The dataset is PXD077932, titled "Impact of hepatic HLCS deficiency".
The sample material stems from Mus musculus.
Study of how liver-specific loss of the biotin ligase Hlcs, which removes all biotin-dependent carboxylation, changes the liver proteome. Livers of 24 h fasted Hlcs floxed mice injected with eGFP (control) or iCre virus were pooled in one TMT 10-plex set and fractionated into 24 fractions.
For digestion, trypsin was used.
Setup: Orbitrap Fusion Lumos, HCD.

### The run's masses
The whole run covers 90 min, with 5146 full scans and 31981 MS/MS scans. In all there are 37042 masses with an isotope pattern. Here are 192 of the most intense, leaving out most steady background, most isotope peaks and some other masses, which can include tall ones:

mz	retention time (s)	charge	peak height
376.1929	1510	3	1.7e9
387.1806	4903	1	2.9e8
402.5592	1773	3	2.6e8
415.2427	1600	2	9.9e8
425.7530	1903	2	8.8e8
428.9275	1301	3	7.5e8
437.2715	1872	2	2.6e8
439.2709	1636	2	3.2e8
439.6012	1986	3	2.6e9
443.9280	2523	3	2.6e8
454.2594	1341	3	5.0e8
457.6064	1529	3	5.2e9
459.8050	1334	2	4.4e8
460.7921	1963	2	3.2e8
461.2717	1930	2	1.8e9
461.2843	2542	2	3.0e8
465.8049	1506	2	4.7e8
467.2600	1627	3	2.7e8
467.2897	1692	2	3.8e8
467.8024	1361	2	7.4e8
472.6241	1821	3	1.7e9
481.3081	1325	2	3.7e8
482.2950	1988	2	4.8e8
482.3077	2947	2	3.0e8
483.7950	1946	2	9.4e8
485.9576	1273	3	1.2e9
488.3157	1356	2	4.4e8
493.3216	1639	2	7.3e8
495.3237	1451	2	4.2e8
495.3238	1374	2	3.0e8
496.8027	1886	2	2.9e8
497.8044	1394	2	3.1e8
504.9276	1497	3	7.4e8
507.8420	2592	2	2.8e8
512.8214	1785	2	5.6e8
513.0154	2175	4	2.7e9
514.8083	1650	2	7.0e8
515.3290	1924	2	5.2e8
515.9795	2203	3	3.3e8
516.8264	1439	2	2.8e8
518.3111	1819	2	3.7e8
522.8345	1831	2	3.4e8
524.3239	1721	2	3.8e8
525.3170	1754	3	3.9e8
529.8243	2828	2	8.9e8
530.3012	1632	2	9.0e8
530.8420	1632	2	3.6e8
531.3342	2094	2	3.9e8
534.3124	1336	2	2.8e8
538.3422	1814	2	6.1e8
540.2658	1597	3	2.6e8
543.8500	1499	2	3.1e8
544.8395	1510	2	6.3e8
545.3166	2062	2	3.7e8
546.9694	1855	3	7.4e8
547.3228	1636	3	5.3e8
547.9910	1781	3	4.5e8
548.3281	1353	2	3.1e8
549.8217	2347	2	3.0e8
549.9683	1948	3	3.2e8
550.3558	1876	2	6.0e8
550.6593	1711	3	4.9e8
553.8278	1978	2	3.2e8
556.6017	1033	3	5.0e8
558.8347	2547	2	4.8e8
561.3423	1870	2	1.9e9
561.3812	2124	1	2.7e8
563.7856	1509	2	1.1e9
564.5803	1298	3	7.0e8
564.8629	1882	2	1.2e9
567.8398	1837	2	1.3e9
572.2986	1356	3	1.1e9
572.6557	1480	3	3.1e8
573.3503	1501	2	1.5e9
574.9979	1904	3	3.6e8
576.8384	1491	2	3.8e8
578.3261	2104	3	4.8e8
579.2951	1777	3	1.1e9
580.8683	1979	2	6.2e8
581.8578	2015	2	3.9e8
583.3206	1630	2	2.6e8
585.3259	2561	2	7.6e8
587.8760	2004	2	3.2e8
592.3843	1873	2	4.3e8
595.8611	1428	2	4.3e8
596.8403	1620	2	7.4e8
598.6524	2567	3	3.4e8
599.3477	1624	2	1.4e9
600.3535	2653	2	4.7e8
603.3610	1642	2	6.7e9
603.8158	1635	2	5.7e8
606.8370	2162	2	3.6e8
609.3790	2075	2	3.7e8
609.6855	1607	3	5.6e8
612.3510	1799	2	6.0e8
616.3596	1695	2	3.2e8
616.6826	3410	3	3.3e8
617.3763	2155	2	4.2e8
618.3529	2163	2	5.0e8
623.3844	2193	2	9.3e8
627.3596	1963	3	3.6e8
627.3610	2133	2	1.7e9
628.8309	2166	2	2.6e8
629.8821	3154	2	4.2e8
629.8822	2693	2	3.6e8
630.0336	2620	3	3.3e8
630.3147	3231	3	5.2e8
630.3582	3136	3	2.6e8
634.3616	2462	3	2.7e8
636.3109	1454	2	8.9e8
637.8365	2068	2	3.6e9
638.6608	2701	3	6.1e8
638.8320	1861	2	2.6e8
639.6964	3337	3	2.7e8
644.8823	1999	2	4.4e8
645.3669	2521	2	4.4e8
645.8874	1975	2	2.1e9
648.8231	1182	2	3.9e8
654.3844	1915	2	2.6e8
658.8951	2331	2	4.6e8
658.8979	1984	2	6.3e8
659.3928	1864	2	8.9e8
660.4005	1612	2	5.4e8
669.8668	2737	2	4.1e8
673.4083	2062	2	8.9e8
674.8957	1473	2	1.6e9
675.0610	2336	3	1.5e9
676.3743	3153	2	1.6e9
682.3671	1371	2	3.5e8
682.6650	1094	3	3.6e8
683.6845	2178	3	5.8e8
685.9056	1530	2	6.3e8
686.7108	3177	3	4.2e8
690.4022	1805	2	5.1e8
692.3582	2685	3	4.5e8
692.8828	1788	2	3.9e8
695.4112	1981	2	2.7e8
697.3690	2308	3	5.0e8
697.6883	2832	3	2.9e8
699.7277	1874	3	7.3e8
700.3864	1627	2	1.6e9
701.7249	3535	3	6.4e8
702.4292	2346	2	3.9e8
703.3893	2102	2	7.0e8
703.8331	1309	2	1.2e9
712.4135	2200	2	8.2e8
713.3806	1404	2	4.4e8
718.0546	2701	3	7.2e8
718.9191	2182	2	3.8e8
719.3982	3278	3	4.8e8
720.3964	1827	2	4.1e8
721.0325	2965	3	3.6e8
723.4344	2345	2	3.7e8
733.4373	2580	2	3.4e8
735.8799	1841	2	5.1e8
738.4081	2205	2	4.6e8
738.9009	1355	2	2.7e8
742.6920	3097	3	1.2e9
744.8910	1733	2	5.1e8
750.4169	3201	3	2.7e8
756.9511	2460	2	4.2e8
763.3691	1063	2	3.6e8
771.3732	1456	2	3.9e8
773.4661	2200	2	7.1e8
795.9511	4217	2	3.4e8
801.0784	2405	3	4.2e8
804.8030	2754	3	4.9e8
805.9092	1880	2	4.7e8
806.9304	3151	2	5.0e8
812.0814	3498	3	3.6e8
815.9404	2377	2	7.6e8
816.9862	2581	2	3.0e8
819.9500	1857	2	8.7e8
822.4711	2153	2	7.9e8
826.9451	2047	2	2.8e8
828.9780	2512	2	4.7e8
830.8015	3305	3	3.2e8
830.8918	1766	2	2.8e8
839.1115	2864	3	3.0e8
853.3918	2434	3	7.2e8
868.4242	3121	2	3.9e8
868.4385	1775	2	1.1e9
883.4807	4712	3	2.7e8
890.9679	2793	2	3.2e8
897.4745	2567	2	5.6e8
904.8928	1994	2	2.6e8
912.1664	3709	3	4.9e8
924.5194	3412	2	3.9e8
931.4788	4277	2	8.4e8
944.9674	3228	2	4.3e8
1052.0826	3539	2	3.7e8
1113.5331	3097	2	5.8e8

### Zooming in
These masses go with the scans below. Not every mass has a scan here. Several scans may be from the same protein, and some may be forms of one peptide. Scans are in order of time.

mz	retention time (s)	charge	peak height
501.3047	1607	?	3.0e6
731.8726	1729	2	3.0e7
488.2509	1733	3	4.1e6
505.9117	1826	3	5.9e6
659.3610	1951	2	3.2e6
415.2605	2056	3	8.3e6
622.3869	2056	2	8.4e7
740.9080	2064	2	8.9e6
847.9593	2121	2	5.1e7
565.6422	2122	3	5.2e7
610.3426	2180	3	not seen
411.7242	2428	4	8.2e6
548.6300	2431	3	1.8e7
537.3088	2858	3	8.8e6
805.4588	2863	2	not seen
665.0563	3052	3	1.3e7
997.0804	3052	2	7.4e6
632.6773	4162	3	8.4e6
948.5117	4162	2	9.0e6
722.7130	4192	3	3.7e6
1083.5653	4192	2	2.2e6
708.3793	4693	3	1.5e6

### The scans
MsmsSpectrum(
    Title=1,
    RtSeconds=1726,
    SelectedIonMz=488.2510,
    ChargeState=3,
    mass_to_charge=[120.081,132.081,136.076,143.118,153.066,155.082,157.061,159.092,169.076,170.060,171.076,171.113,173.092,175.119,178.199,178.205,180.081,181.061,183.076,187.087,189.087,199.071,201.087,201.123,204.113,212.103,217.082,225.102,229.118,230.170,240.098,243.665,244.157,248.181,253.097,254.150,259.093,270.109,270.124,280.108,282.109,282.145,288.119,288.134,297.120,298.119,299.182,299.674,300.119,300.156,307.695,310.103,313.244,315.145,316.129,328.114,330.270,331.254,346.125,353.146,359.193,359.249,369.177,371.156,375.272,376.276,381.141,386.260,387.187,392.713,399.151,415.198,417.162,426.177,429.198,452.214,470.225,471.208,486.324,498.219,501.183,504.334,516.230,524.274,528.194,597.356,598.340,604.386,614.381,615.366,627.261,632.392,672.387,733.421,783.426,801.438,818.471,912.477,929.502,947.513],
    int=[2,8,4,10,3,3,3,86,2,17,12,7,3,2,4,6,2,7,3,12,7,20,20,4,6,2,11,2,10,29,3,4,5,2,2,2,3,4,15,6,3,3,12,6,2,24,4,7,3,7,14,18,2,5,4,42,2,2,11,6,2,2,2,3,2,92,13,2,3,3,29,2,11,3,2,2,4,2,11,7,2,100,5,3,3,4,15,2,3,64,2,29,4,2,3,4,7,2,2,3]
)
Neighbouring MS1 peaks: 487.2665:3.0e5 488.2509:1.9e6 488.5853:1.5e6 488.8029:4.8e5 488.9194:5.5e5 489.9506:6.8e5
Sequence: ESEAVEWQQK[+229.1629]
Confidence in the match: 99%
Source protein: Moesin (Msn, P26041)
What each peak is: y1 (376.276) | y2 (504.334) | y3 (632.392) | y4 (818.471) | y5 (947.513) | b2 (217.082) | b3 (346.125) | b4 (417.162) | b5 (516.230) | y1-17 (359.249) | y2-18 (486.324) | y2-17^2 (244.157) | y3-18 (614.381) | y3-17 (615.366) | y4-17 (801.438) | y5-18 (929.502) | b2-18 (199.071) | b3-18 (328.114) | b4-18 (399.151) | b5-18 (498.219) | b6-18 (627.261) | a2 (189.087) | int. AV-28 (143.118) | int. AV (171.113) | int. EA-28 (173.092) | int. EA-18 (183.076) | int. EA (201.087) | int. VE-28 (201.123) | int. VE (229.118) | int. SEA-18 (270.109) | int. EAV-18 (282.145) | int. SEA (288.119) | int. EW-28 (288.134) | int. EW-18 (298.119) | int. EAV (300.156) | int. WQ (315.145) | int. EW (316.129) | int. SEAV (387.187) | int. VEW (415.198) | int. EAVE (429.198) | immonium W (159.092) | whole tag (230.170)

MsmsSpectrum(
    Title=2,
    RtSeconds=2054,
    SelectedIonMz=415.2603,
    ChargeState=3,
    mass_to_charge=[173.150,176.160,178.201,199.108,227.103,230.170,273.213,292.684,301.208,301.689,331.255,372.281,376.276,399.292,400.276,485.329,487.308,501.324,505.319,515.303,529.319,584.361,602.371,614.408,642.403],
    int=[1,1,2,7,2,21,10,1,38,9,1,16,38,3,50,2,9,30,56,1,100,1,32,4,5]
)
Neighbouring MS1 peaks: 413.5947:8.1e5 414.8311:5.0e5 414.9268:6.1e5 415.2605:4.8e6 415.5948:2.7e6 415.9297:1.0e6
Sequence: [+229.1629]-AVEIPEK[+229.1629]
Confidence in the match: 90%
Other candidates: [+229.1629]-AVELPEK[+229.1629] (confidence 10%)
Leucine and isoleucine cannot be told apart here.
Source protein: sn-1-specific diacylglycerol lipase ABHD11 (Abhd11, Q8K4F5) (or a close relative)
What each peak is for the leading candidate: y1 (376.276) | y2 (505.319) | y3 (602.371) | y3^2 (301.689) | b1 (301.208) | b2 (400.276) | b3 (529.319) | b4 (642.403) | y2-18 (487.308) | y3-18 (584.361) | y3-18^2 (292.684) | a1 (273.213) | a2 (372.281) | a3 (501.324) | a4 (614.408) | int. PE-28 (199.108) | int. PE (227.103) | whole tag (230.170)

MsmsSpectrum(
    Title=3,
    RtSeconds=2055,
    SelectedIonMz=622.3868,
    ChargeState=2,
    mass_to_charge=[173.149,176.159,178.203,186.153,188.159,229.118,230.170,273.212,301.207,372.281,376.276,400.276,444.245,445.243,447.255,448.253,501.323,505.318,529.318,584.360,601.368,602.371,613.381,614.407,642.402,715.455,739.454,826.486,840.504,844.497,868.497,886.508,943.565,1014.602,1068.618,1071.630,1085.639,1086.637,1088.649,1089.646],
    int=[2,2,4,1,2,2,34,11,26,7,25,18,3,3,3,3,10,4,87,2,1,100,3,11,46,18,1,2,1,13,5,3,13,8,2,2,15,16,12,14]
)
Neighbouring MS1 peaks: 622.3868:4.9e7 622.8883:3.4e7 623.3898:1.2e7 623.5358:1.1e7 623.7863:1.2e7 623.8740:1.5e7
Same neutral mass as scan 2, at another charge and at about the same time. The peaks in common include that scan's b1, b2, b3, b4, y1, y2 and y3.
Sequence: [+229.1629]-AVEIPEK[+229.1629]
Confidence in the match: 90%
Other candidates: [+229.1629]-AVELPEK[+229.1629] (confidence 10%)
Leucine and isoleucine cannot be told apart here.
Source protein: sn-1-specific diacylglycerol lipase ABHD11 (Abhd11, Q8K4F5) (or a close relative)
What each peak is for the leading candidate: y1 (376.276) | y2 (505.318) | y3 (602.371) | y4 (715.455) | y5 (844.497) | y6 (943.565) | b1 (301.207) | b2 (400.276) | b3 (529.318) | b4 (642.402) | b5 (739.454) | b6 (868.497) | y3-18 (584.360) | y5-18 (826.486) | a1 (273.212) | a2 (372.281) | a3 (501.323) | a4 (614.407) | a6 (840.504) | p-18^2 (613.381) | int. VE (229.118) | whole tag (230.170)

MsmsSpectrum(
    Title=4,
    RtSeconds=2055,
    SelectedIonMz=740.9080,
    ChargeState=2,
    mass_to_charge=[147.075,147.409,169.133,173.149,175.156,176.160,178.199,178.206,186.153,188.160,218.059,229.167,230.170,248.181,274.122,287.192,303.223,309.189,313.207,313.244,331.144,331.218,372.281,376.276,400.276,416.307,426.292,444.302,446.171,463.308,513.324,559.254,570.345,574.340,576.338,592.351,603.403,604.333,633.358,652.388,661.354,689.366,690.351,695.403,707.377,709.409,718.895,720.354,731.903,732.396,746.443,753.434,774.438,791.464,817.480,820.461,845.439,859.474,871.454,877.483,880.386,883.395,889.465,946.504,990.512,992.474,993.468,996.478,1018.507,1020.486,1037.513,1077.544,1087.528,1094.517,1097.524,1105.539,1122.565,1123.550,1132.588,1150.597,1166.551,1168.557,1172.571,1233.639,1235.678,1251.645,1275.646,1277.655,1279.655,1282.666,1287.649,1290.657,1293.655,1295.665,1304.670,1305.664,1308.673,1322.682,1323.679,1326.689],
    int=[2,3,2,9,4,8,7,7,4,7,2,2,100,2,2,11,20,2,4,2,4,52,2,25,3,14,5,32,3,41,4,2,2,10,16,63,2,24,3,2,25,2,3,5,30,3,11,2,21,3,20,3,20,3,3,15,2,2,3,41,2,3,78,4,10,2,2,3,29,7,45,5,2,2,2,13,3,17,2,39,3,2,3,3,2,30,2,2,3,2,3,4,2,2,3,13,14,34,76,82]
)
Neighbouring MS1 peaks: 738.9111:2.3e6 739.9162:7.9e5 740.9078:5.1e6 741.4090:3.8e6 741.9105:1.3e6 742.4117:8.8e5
Sequence: [+229.1629]-TLC[+57.0215]GLDESK[+229.1629]
Confidence in the match: 99%
Source protein: Lon protease homolog, mitochondrial (Lonp1, Q8CGK3)
What each peak is: y1 (376.276) | y2 (463.308) | y3 (592.351) | y4 (707.377) | y5 (820.461) | y6 (877.483) | y7 (1037.513) | y8 (1150.597) | b1 (331.218) | b2 (444.302) | b3 (604.333) | b4 (661.354) | b5 (774.438) | b6 (889.465) | b7 (1018.507) | b8 (1105.539) | y3-18 (574.340) | y4-18 (689.366) | y4-17 (690.351) | y6-18 (859.474) | y7-17 (1020.486) | y8-18 (1132.588) | b2-18 (426.292) | b6-18 (871.454) | b8-18 (1087.528) | a1 (303.223) | a2 (416.307) | a3 (576.338) | a4 (633.358) | a5 (746.443) | a7 (990.512) | a8 (1077.544) | p-18^2 (731.903) | p-17^2 (732.396) | int. C[+57.0215]G (218.059) | int. LC[+57.0215] (274.122) | int. LC[+57.0215]G (331.144) | int. C[+57.0215]GLD (446.171) | whole tag (230.170)

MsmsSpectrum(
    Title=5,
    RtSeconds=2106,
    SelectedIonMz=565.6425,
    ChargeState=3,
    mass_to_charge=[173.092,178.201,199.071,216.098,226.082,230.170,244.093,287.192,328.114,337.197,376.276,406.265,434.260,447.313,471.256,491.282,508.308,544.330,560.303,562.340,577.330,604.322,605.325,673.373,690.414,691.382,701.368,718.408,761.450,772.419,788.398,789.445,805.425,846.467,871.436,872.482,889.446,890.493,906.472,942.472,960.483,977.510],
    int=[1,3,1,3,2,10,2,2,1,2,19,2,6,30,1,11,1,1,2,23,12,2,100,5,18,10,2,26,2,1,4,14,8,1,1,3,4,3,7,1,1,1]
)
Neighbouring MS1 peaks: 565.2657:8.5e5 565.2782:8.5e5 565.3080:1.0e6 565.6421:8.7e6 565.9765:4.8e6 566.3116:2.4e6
Sequence: [+229.1629]-GFGNIATNEDAK[+229.1629]
Confidence in the match: 99%
Source protein: Fibrinogen beta chain (Fgb, Q8K0E8)
What each peak is: y1 (376.276) | y2 (447.313) | y3 (562.340) | y4 (691.382) | y5 (805.425) | y6 (906.472) | y7 (977.510) | b1 (287.192) | b2 (434.260) | b3 (491.282) | b4 (605.325) | b5 (718.408) | b6 (789.445) | b7 (890.493) | y3-18 (544.330) | y4-18 (673.373) | y5-17 (788.398) | y6-17 (889.446) | y7-17 (960.483) | b6-17 (772.419) | b7-18 (872.482) | a2 (406.265) | a4 (577.330) | a5 (690.414) | a6 (761.450) | int. AT (173.092) | int. TN (216.098) | int. NE-18 (226.082) | int. NE (244.093) | whole tag (230.170)

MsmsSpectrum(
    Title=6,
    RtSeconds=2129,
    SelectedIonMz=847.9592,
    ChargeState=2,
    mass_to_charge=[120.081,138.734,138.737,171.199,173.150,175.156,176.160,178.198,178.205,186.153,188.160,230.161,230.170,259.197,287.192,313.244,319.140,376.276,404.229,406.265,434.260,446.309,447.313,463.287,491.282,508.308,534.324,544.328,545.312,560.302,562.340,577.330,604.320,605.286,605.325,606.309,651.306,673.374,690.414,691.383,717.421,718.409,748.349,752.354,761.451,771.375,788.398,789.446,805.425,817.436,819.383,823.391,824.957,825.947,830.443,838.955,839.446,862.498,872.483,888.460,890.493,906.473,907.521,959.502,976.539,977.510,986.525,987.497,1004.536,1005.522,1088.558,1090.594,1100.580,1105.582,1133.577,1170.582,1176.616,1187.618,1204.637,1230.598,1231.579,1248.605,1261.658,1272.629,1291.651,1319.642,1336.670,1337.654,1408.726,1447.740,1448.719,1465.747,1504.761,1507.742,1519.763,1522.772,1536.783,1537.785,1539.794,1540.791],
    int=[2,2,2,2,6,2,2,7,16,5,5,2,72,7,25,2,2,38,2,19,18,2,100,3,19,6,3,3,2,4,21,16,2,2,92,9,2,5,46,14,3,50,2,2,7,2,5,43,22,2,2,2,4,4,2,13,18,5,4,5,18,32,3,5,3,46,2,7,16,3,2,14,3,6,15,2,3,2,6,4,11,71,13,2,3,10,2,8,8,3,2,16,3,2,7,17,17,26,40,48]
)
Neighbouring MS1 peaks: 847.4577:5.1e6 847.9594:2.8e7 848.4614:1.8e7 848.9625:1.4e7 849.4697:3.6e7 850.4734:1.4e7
The same neutral mass as scan 5, at another charge and at about the same time. Shared peaks include scan 5's b7, y1, y2, y3, y4, y5, y6 and y7.
Sequence: [+229.1629]-GFGNIATNEDAK[+229.1629]
Confidence in the match: 99%
Source protein: Fibrinogen beta chain (Fgb, Q8K0E8)
What each peak is: y1 (376.276) | y2 (447.313) | y3 (562.340) | y4 (691.383) | y5 (805.425) | y6 (906.473) | y7 (977.510) | y8 (1090.594) | y9 (1204.637) | y10 (1261.658) | y11 (1408.726) | b1 (287.192) | b2 (434.260) | b3 (491.282) | b4 (605.325) | b5 (718.409) | b6 (789.446) | b7 (890.493) | b8 (1004.536) | b9 (1133.577) | b10 (1248.605) | b11 (1319.642) | y3-18 (544.328) | y3-17 (545.312) | y4-18 (673.374) | y5-17 (788.398) | y6-18 (888.460) | y7-18 (959.502) | y9-17 (1187.618) | b7-18 (872.483) | b8-18 (986.525) | b10-18 (1230.598) | b10-17 (1231.579) | a1 (259.197) | a2 (406.265) | a3 (463.287) | a4 (577.330) | a5 (690.414) | a6 (761.451) | a7 (862.498) | a8 (976.539) | a9 (1105.582) | a11 (1291.651) | p-18^2 (838.955) | p-17^2 (839.446) | int. FGN (319.140) | immonium F (120.081) | whole tag (230.170)

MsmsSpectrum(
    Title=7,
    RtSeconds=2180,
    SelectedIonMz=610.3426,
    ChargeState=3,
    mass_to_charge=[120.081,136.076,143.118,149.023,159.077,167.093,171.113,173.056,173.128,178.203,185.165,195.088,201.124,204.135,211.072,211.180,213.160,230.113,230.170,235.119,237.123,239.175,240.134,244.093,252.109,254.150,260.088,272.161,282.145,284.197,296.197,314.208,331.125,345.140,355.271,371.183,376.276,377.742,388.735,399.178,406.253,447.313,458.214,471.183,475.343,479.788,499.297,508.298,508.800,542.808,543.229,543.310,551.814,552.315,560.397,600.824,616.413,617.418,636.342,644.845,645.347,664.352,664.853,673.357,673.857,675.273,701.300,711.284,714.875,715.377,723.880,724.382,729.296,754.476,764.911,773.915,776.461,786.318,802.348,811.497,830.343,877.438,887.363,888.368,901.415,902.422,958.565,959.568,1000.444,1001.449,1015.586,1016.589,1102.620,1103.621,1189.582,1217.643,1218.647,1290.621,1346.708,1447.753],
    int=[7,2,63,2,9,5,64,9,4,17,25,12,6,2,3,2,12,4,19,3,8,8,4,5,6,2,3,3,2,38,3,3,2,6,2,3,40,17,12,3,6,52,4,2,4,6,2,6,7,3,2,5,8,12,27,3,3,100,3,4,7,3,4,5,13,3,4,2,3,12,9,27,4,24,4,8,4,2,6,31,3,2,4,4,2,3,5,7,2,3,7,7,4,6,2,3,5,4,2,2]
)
Sequence: AVLVTGADSGFGHGLAK[+229.1629]
Confidence in the match: 99%
Source protein: Estradiol 17-beta-dehydrogenase 2 (Hsd17b2, P51658)
What each peak is: y1 (376.276) | y2 (447.313) | y3 (560.397) | y4 (617.418) | y5 (754.476) | y5^2 (377.742) | y6 (811.497) | y6^2 (406.253) | y7 (958.565) | y7^2 (479.788) | y8 (1015.586) | y8^2 (508.298) | y9 (1102.620) | y9^2 (551.814) | y10 (1217.643) | y11^2 (644.845) | y12^2 (673.357) | y13^2 (723.880) | b2 (171.113) | b3 (284.197) | y9-18^2 (542.808) | y12-18^2 (664.352) | y13-18^2 (714.875) | a2 (143.118) | int. TG (159.077) | int. GH-28 (167.093) | int. VT-28 (173.128) | int. VL-28 (185.165) | int. GH (195.088) | int. VT (201.124) | int. VL (213.160) | int. TGA (230.113) | int. GAD (244.093) | int. GHG (252.109) | int. DSG (260.088) | int. LVT-18 (296.197) | int. LVT (314.208) | int. GADS (331.125) | int. TGAD (345.140) | int. GFGH (399.178) | immonium F (120.081) | whole tag (230.170) | y8^2 isotope (508.800) | y12-18^2 isotope (664.853) | y8 isotope (1016.589)

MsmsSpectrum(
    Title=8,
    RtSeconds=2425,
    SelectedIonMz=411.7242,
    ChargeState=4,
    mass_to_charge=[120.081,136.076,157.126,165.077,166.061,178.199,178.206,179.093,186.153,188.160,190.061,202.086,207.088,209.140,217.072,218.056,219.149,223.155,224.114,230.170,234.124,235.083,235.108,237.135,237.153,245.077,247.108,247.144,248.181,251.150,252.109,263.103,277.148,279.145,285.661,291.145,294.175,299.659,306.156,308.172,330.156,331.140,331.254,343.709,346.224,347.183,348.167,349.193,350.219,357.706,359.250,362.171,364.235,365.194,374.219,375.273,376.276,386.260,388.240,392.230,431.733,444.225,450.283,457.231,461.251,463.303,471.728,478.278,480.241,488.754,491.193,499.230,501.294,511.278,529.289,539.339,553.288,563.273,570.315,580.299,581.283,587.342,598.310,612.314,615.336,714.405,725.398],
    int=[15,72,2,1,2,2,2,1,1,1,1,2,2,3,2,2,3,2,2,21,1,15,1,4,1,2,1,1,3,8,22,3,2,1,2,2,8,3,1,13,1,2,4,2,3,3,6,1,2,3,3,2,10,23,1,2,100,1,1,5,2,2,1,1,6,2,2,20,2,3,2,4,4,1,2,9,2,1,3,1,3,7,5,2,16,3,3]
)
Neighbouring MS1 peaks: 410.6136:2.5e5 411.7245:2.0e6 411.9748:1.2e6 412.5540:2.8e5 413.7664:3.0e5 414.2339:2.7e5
Sequence: NHLLHVFDEYK[+229.1629]
Confidence in the match: 99%
Source protein: Annexin A4 (Anxa4, P97429)
What each peak is: y1 (376.276) | y2 (539.339) | b2 (252.109) | b3 (365.194) | b4 (478.278) | b5 (615.336) | b5^2 (308.172) | b6 (714.405) | b6^2 (357.706) | b8^2 (488.754) | y1-17 (359.250) | y5-17^2 (457.231) | b2-17 (235.083) | b3-18 (347.183) | b3-17 (348.167) | b4-17 (461.251) | b5-17 (598.310) | b5-17^2 (299.659) | b6-17^2 (349.193) | b8-17^2 (480.241) | a2 (224.114) | a4 (450.283) | a5 (587.342) | int. HV-28 (209.140) | int. VF-28 (219.149) | int. HL-28 (223.155) | int. FD-28 (235.108) | int. HV (237.135) | int. DE (245.077) | int. VF (247.144) | int. HL (251.150) | int. FD (263.103) | int. LHV (350.219) | int. VFD (362.171) | int. HLL (364.235) | int. LLHV (463.303) | int. HVFD (499.230) | int. HLLH (501.294) | immonium F (120.081) | immonium Y (136.076) | whole tag (230.170)

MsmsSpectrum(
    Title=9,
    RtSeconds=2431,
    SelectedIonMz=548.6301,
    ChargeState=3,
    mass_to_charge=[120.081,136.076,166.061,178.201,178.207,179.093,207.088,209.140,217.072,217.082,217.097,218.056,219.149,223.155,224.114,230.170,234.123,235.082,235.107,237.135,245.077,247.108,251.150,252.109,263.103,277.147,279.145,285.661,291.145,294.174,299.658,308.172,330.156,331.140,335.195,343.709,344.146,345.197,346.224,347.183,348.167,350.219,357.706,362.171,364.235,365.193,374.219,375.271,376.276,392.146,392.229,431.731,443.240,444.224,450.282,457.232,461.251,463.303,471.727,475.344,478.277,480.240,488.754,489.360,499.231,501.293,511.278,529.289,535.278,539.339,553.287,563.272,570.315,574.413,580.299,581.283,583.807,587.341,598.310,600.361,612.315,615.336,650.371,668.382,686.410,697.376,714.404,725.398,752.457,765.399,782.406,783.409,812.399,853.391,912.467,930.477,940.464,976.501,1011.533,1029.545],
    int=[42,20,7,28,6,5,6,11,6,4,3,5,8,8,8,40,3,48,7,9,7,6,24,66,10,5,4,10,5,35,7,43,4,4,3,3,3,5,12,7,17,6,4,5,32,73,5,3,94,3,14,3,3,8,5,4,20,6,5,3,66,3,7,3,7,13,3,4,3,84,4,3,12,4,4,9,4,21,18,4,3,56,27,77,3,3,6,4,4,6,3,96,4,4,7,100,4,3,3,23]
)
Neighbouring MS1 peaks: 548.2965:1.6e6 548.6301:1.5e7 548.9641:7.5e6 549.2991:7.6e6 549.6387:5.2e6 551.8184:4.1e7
Same neutral mass as scan 8, at another charge and at about the same time. Recurring here: scan 8's b4, b5, b5^2, b6, b6^2, b8^2, y1 and y2.
Sequence: NHLLHVFDEYK[+229.1629]
Confidence in the match: 99%
Source protein: Annexin A4 (Anxa4, P97429)
What each peak is: y1 (376.276) | y2 (539.339) | y3 (668.382) | y4 (783.409) | y5 (930.477) | y6 (1029.545) | y7^2 (583.807) | b2 (252.109) | b3 (365.193) | b4 (478.277) | b5 (615.336) | b5^2 (308.172) | b6 (714.404) | b6^2 (357.706) | b8 (976.501) | b8^2 (488.754) | y3-18 (650.371) | y4-18 (765.399) | y5-18 (912.467) | y5-17^2 (457.232) | y6-18 (1011.533) | b2-17 (235.082) | b3-18 (347.183) | b3-17 (348.167) | b4-17 (461.251) | b5-17 (598.310) | b5-17^2 (299.658) | b6-17 (697.376) | b8-17^2 (480.240) | a2 (224.114) | a4 (450.282) | a5 (587.341) | a6 (686.410) | int. HV-28 (209.140) | int. DE-28 (217.082) | int. HL-28 (223.155) | int. FD-28 (235.107) | int. HV (237.135) | int. DE (245.077) | int. HL (251.150) | int. FD (263.103) | int. LHV (350.219) | int. VFD (362.171) | int. HLL (364.235) | int. FDE (392.146) | int. LLHV (463.303) | int. HVFD (499.231) | int. HLLH (501.293) | immonium F (120.081) | immonium Y (136.076) | whole tag (230.170)

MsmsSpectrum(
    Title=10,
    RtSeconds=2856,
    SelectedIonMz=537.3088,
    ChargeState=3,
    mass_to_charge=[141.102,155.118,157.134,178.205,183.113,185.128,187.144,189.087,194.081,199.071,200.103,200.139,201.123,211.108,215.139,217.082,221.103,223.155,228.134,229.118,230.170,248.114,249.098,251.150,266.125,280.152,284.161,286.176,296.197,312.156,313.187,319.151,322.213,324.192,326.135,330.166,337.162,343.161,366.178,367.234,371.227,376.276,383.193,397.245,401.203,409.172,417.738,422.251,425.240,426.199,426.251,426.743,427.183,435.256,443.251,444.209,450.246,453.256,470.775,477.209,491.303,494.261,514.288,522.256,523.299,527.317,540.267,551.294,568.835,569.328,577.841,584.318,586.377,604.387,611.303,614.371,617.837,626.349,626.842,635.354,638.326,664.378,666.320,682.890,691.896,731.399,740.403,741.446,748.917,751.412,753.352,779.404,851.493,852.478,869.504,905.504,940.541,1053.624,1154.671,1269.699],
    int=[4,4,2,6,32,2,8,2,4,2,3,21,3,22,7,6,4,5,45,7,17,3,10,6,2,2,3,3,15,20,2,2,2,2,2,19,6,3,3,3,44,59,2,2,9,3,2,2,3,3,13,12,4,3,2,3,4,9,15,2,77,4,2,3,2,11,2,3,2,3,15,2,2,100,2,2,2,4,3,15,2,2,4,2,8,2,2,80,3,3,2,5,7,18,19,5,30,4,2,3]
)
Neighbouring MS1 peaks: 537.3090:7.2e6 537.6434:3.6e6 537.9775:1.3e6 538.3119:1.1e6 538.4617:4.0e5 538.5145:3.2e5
Sequence: LNLDTLAQHLDK[+229.1629]
Confidence in the match: 99%
Source protein: sn-1-specific diacylglycerol lipase ABHD11 (Abhd11, Q8K4F5)
What each peak is: y1 (376.276) | y2 (491.303) | y3 (604.387) | y4 (741.446) | y4^2 (371.227) | y5 (869.504) | y5^2 (435.256) | y6 (940.541) | y6^2 (470.775) | y7 (1053.624) | y7^2 (527.317) | y8 (1154.671) | y8^2 (577.841) | y9 (1269.699) | y9^2 (635.354) | y10^2 (691.896) | y11^2 (748.917) | b2 (228.134) | y3-18 (586.377) | y5-18 (851.493) | y5-17 (852.478) | y5-18^2 (426.251) | y5-17^2 (426.743) | y8-18^2 (568.835) | y8-17^2 (569.328) | y9-18^2 (626.349) | y9-17^2 (626.842) | y10-18^2 (682.890) | y11-17^2 (740.403) | b2-17 (211.108) | b3-17 (324.192) | b5-17 (540.267) | a2 (200.139) | int. LA-28 (157.134) | int. LA (185.128) | int. TL-28 (187.144) | int. DT-28 (189.087) | int. DT-18 (199.071) | int. AQ (200.103) | int. LD-28 (201.123) | int. TL (215.139) | int. DT (217.082) | int. HL-28 (223.155) | int. LD (229.118) | int. HL (251.150) | int. QH (266.125) | int. TLA (286.176) | int. LDT-18 (312.156) | int. LAQ (313.187) | int. LDT (330.166) | int. AQH (337.162) | int. NLD (343.161) | int. HLD (366.178) | int. DTLA (401.203) | int. LDTL (443.251) | int. NLDT (444.209) | int. LAQH (450.246) | whole tag (230.170)

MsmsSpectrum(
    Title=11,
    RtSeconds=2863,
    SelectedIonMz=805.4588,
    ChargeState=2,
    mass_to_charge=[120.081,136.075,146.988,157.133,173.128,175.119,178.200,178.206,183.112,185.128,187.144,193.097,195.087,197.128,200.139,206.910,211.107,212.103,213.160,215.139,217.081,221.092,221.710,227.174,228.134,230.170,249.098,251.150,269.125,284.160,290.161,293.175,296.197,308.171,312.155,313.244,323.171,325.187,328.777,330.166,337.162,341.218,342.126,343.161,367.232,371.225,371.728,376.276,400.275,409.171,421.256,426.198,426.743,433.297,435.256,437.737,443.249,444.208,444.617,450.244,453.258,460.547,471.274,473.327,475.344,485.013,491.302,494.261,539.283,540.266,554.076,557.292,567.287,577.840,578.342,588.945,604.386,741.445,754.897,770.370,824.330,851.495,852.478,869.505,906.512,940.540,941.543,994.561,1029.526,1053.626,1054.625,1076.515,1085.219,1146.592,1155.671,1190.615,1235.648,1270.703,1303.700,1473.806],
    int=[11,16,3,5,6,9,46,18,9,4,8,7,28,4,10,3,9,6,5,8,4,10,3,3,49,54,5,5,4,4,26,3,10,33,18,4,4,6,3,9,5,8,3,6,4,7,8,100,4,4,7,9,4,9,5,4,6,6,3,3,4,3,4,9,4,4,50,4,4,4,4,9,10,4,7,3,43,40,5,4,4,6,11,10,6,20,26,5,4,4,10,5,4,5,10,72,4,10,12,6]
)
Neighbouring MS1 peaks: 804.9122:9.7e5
Same neutral mass as scan 10, in a different charge state and at about the same time. Recurring here: that scan's y1, y2, y3, y4, y5, y6, y7 and y8^2.
Sequence: LNLDTLAQHLDK[+229.1629]
Confidence in the match: 99%
Source protein: sn-1-specific diacylglycerol lipase ABHD11 (Abhd11, Q8K4F5)
What each peak is: y1 (376.276) | y2 (491.302) | y3 (604.386) | y4 (741.445) | y5 (869.505) | y6 (940.540) | y7 (1053.626) | y8^2 (577.840) | b2 (228.134) | b3 (341.218) | b5 (557.292) | y5-18 (851.495) | y5-17 (852.478) | b2-17 (211.107) | b5-18 (539.283) | b5-17 (540.266) | a2 (200.139) | int. LDT-18 (312.155) | int. LDT (330.166) | int. AQH (337.162) | int. NLD (343.161) | int. LDTL (443.249) | int. NLDT (444.208) | int. LAQH (450.244) | whole tag (230.170)

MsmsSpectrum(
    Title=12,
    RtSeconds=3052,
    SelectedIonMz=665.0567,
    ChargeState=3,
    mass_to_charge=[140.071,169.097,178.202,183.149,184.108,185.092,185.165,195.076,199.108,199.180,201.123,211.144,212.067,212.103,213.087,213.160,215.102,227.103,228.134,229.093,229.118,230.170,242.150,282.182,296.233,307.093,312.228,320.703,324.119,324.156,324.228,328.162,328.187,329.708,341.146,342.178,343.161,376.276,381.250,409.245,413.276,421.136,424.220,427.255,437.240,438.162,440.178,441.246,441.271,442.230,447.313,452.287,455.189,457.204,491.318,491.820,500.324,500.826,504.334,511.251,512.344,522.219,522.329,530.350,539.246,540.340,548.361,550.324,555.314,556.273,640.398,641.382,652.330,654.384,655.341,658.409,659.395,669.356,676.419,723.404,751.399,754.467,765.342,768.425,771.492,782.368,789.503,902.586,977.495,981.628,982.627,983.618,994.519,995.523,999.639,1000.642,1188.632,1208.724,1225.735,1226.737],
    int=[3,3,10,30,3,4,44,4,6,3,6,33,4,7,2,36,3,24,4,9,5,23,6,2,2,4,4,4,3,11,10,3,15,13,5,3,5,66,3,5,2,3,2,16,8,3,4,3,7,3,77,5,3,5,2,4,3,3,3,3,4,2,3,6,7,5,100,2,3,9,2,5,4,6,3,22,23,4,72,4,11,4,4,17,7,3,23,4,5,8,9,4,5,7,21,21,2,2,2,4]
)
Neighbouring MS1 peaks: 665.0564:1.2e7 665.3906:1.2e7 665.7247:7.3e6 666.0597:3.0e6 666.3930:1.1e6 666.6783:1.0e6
Sequence: VLVDINNPEPLIQTAK[+229.1629]
Confidence in the match: 99%
Source protein: T-complex protein 1 subunit epsilon (Cct5, P80316)
What each peak is: y1 (376.276) | y2 (447.313) | y3 (548.361) | y4 (676.419) | y5 (789.503) | y6 (902.586) | y7 (999.639) | y7^2 (500.324) | y9 (1225.735) | b2 (213.160) | b3 (312.228) | b4 (427.255) | b5 (540.340) | b6 (654.384) | b7 (768.425) | b9 (994.519) | y3-18 (530.350) | y4-18 (658.409) | y4-17 (659.395) | y4-18^2 (329.708) | y5-18 (771.492) | y7-18 (981.628) | y7-18^2 (491.318) | b4-18 (409.245) | b5-18 (522.329) | b7-17 (751.399) | b9-17 (977.495) | a2 (185.165) | a5 (512.344) | int. PL-28 (183.149) | int. NP-28 (184.108) | int. PE-28 (199.108) | int. DI-28 (201.123) | int. PL (211.144) | int. NP (212.103) | int. VD (215.102) | int. PE (227.103) | int. IN (228.134) | int. NN (229.093) | int. DI (229.118) | int. IQ (242.150) | int. PEP (324.156) | int. PLI (324.228) | int. LVD (328.187) | int. NPE (341.146) | int. INN (342.178) | int. DIN (343.161) | int. PEPL (437.240) | int. LVDI (441.271) | int. VDIN (442.230) | int. PLIQ (452.287) | int. NNPE (455.189) | int. DINN (457.204) | int. PEPLI (550.324) | whole tag (230.170) | y7^2 isotope (500.826) | y7-18 isotope (982.627) | y7 isotope (1000.642)

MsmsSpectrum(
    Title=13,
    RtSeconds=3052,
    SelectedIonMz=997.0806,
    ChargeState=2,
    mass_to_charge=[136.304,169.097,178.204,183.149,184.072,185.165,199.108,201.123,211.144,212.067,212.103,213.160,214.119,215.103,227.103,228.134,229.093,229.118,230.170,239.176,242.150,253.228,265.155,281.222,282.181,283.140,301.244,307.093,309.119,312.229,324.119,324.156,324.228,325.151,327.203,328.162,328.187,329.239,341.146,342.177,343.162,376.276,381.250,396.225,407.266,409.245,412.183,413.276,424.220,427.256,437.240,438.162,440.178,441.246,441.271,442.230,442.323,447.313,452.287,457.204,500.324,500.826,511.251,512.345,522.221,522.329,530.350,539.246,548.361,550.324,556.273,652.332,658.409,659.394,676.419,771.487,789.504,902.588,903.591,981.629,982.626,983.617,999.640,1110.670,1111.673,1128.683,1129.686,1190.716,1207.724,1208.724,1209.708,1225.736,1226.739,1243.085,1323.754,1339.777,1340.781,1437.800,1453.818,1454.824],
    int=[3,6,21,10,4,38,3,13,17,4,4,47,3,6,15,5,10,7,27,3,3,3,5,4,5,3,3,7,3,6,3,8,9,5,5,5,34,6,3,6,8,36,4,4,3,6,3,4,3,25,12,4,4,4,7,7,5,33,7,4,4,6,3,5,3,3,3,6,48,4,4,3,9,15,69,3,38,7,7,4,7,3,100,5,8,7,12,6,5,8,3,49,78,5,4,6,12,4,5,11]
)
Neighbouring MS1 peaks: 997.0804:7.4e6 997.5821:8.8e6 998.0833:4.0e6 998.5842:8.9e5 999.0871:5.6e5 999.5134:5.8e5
The same neutral mass as scan 12, at another charge and at about the same time. Shared peaks include scan 12's y1, y2, y3, y4, y5, y6, y7 and y9.
Sequence: VLVDINNPEPLIQTAK[+229.1629]
Confidence in the match: 99%
Source protein: T-complex protein 1 subunit epsilon (Cct5, P80316)
What each peak is: y1 (376.276) | y2 (447.313) | y3 (548.361) | y4 (676.419) | y5 (789.504) | y6 (902.588) | y7 (999.640) | y8 (1128.683) | y9 (1225.736) | y10 (1339.777) | y11 (1453.818) | b2 (213.160) | b3 (312.229) | b4 (427.256) | y3-18 (530.350) | y4-18 (658.409) | y4-17 (659.394) | y5-18 (771.487) | y7-18 (981.629) | y8-18 (1110.670) | y9-18 (1207.724) | b4-18 (409.245) | b5-18 (522.329) | a2 (185.165) | int. PL-28 (183.149) | int. PE-28 (199.108) | int. DI-28 (201.123) | int. PL (211.144) | int. NP (212.103) | int. VD (215.103) | int. PE (227.103) | int. IN (228.134) | int. NN (229.093) | int. DI (229.118) | int. IQ (242.150) | int. PEP (324.156) | int. PLI (324.228) | int. LVD (328.187) | int. NPE (341.146) | int. INN (342.177) | int. DIN (343.162) | int. PEPL (437.240) | int. LVDI (441.271) | int. VDIN (442.230) | int. PLIQ (452.287) | int. DINN (457.204) | int. PEPLI (550.324) | whole tag (230.170) | y6 isotope (903.591)

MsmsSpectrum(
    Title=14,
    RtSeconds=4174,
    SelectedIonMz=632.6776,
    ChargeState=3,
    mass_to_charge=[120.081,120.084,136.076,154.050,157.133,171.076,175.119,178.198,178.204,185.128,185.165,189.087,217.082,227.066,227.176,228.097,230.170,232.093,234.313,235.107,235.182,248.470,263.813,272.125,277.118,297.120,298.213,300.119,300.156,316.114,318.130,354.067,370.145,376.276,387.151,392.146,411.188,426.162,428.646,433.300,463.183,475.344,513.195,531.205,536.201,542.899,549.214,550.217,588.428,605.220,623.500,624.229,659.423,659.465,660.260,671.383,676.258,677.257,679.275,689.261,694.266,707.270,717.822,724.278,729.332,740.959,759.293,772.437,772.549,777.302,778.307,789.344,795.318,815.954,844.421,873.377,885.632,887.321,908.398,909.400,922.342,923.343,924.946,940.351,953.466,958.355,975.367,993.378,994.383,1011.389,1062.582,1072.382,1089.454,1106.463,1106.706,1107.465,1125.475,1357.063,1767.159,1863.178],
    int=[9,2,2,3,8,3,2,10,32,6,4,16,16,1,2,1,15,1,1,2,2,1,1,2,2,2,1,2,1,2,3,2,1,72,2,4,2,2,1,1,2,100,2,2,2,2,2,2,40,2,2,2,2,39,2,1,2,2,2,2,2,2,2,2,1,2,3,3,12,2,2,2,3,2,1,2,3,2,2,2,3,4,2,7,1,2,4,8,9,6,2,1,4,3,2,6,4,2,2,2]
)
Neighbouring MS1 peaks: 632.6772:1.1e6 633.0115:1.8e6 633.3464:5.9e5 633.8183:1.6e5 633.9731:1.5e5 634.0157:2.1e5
Sequence: SETSGSFEDALLAIVK[+229.1629]
Confidence in the match: 99%
Source protein: Annexin A4 (Anxa4, P97429)
What each peak is: y1 (376.276) | y2 (475.344) | y3 (588.428) | y4 (659.465) | y5 (772.549) | y6 (885.632) | b2 (217.082) | b3 (318.130) | b6 (549.214) | b9 (940.351) | b10 (1011.389) | b3-18 (300.119) | b4-18 (387.151) | b6-18 (531.205) | b9-18 (922.342) | b10-18 (993.378) | b11-18 (1106.463) | a2 (189.087) | int. AL-28 (157.133) | int. AL (185.128) | int. LL (227.176) | int. SGS (232.093) | int. SF (235.107) | int. FE (277.118) | int. ALL (298.213) | int. DAL (300.156) | int. EDA (316.114) | int. FED (392.146) | int. FEDA (463.183) | immonium F (120.081) | whole tag (230.170) | b10-18 isotope (994.383)

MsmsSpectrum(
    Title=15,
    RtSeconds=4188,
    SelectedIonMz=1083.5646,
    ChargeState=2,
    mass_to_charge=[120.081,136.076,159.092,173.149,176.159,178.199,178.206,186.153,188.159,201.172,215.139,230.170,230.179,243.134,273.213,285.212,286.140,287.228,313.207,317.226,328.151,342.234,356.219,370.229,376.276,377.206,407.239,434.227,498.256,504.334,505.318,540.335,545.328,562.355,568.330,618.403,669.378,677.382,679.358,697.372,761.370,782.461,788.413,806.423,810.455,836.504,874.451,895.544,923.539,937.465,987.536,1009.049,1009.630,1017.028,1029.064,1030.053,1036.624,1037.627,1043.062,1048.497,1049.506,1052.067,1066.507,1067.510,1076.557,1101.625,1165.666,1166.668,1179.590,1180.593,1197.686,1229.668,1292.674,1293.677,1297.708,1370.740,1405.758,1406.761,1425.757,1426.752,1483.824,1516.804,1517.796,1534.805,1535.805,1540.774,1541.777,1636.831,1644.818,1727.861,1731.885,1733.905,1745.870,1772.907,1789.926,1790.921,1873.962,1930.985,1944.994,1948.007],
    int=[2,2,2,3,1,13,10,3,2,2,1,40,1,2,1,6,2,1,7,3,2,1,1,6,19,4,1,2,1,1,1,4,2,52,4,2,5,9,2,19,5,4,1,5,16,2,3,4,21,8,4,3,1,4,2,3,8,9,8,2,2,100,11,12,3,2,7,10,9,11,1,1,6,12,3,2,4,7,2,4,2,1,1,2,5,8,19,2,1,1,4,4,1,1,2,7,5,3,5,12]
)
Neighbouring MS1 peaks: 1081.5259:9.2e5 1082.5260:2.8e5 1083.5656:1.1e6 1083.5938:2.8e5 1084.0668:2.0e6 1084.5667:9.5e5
Sequence: [+229.1629]-M[+15.9949]GPTELLIEMEDWK[+229.1629]
Confidence in the match: 99%
Source protein: Fibrinogen beta chain (Fgb, Q8K0E8)
What each peak is: y1 (376.276) | y2 (562.355) | y3 (677.382) | y4 (806.423) | y5 (937.465) | y6 (1066.507) | y7 (1179.590) | y8 (1292.674) | y9 (1405.758) | y10 (1534.805) | y13 (1789.926) | b1 (377.206) | b2 (434.227) | b5 (761.370) | b6 (874.451) | b7 (987.536) | b9 (1229.668) | y2-17 (545.328) | y4-18 (788.413) | y6-18 (1048.497) | y10-18 (1516.804) | y13-17 (1772.907) | b2-64 (370.229) | b4-64 (568.330) | b5-64 (697.372) | b6-64 (810.455) | b7-64 (923.539) | b8-64 (1036.624) | b9-64 (1165.666) | b11-64 (1425.757) | b12-64 (1540.774) | int. PTE (328.151) | int. ELL (356.219) | immonium W (159.092) | whole tag (230.170) | b8-64 isotope (1037.627) | y6-18 isotope (1049.506) | y6 isotope (1067.510) | y7 isotope (1180.593) | y10-18 isotope (1517.796)

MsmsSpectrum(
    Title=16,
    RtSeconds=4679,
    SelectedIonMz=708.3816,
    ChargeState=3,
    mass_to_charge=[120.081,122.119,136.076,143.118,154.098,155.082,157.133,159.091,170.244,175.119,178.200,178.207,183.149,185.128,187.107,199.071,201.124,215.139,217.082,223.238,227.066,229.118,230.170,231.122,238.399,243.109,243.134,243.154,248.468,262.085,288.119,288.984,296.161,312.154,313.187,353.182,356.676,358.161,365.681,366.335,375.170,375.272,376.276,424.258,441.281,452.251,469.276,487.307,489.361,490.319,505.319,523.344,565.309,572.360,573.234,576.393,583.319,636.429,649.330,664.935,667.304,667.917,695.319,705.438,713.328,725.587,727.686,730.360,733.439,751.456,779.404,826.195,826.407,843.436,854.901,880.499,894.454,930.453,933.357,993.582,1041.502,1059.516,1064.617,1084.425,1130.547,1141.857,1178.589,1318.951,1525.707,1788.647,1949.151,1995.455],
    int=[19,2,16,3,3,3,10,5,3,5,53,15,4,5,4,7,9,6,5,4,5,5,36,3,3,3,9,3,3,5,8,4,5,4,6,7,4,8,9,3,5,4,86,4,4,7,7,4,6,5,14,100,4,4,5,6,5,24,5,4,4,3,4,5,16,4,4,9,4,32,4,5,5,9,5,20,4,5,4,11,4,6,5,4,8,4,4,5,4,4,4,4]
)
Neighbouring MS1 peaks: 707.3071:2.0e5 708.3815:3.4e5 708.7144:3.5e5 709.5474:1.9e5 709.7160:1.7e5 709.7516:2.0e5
Sequence: QALGVNM[+15.9949]LSEALEDLFK[+229.1629]
Confidence in the match: 99%
Source protein: C2 domain-containing protein 2 (C2cd2, E9Q3C1)
What each peak is: y1 (376.276) | y2 (523.344) | y3 (636.429) | y4 (751.456) | y5 (880.499) | y6 (993.582) | y7 (1064.617) | b3 (313.187) | b5 (469.276) | b6 (583.319) | b7 (730.360) | b8 (843.436) | b10 (1059.516) | b11 (1130.547) | y4-18 (733.439) | b3-17 (296.161) | b4-17 (353.182) | b5-17 (452.251) | b6-18 (565.309) | b7-17 (713.328) | b8-17 (826.407) | b10-18 (1041.502) | a5 (441.281) | int. AL-28 (157.133) | int. AL (185.128) | int. SE-18 (199.071) | int. LS (201.124) | int. LE-28 (215.139) | int. SE (217.082) | int. DL (229.118) | int. LE (243.134) | int. NM[+15.9949] (262.085) | int. SEA (288.119) | int. LED (358.161) | int. NM[+15.9949]L (375.170) | immonium F (120.081) | whole tag (230.170)

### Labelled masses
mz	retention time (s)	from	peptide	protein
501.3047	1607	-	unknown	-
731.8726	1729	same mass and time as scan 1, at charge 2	ESEAVEWQQK[+229.1629]	Msn
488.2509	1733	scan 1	ESEAVEWQQK[+229.1629]	Msn
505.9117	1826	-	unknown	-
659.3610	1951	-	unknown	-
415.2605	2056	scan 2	[+229.1629]-AVEIPEK[+229.1629]	Abhd11 (or a close relative)
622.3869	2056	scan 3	[+229.1629]-AVEIPEK[+229.1629]	Abhd11 (or a close relative)
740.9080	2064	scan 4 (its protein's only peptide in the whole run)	[+229.1629]-TLC[+57.0215]GLDESK[+229.1629]	Lonp1 (rests on one peptide)
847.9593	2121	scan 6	[+229.1629]-GFGNIATNEDAK[+229.1629]	Fgb
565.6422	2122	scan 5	[+229.1629]-GFGNIATNEDAK[+229.1629]	Fgb
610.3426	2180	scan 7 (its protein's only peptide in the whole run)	AVLVTGADSGFGHGLAK[+229.1629]	Hsd17b2 (rests on one peptide)
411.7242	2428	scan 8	NHLLHVFDEYK[+229.1629]	Anxa4
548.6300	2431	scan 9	NHLLHVFDEYK[+229.1629]	Anxa4
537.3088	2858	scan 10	LNLDTLAQHLDK[+229.1629]	Abhd11
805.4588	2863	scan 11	LNLDTLAQHLDK[+229.1629]	Abhd11
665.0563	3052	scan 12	VLVDINNPEPLIQTAK[+229.1629]	Cct5
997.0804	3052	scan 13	VLVDINNPEPLIQTAK[+229.1629]	Cct5
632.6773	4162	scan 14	SETSGSFEDALLAIVK[+229.1629]	Anxa4
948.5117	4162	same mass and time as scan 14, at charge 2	SETSGSFEDALLAIVK[+229.1629]	Anxa4
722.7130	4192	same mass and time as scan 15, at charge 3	[+229.1629]-M[+15.9949]GPTELLIEMEDWK[+229.1629]	Fgb
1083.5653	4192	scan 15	[+229.1629]-M[+15.9949]GPTELLIEMEDWK[+229.1629]	Fgb
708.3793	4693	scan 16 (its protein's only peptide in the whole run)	QALGVNM[+15.9949]LSEALEDLFK[+229.1629]	C2cd2 (rests on one peptide)

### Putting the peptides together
- Scans 2, 3, 10 and 11: 2 peptides of sn-1-specific diacylglycerol lipase ABHD11 (Abhd11, Q8K4F5). These scans cover residues 178-184 and 226-237 of its 307 residues. 1 of the peptides could also come from a close relative.
- Scans 5, 6 and 15: 2 peptides of Fibrinogen beta chain (Fgb, Q8K0E8). These scans cover residues 292-303 and 325-338 of its 481 residues.
- Scans 8, 9 and 14: 2 peptides of Annexin A4 (Anxa4, P97429). These scans cover residues 203-213 and 226-241 of its 319 residues.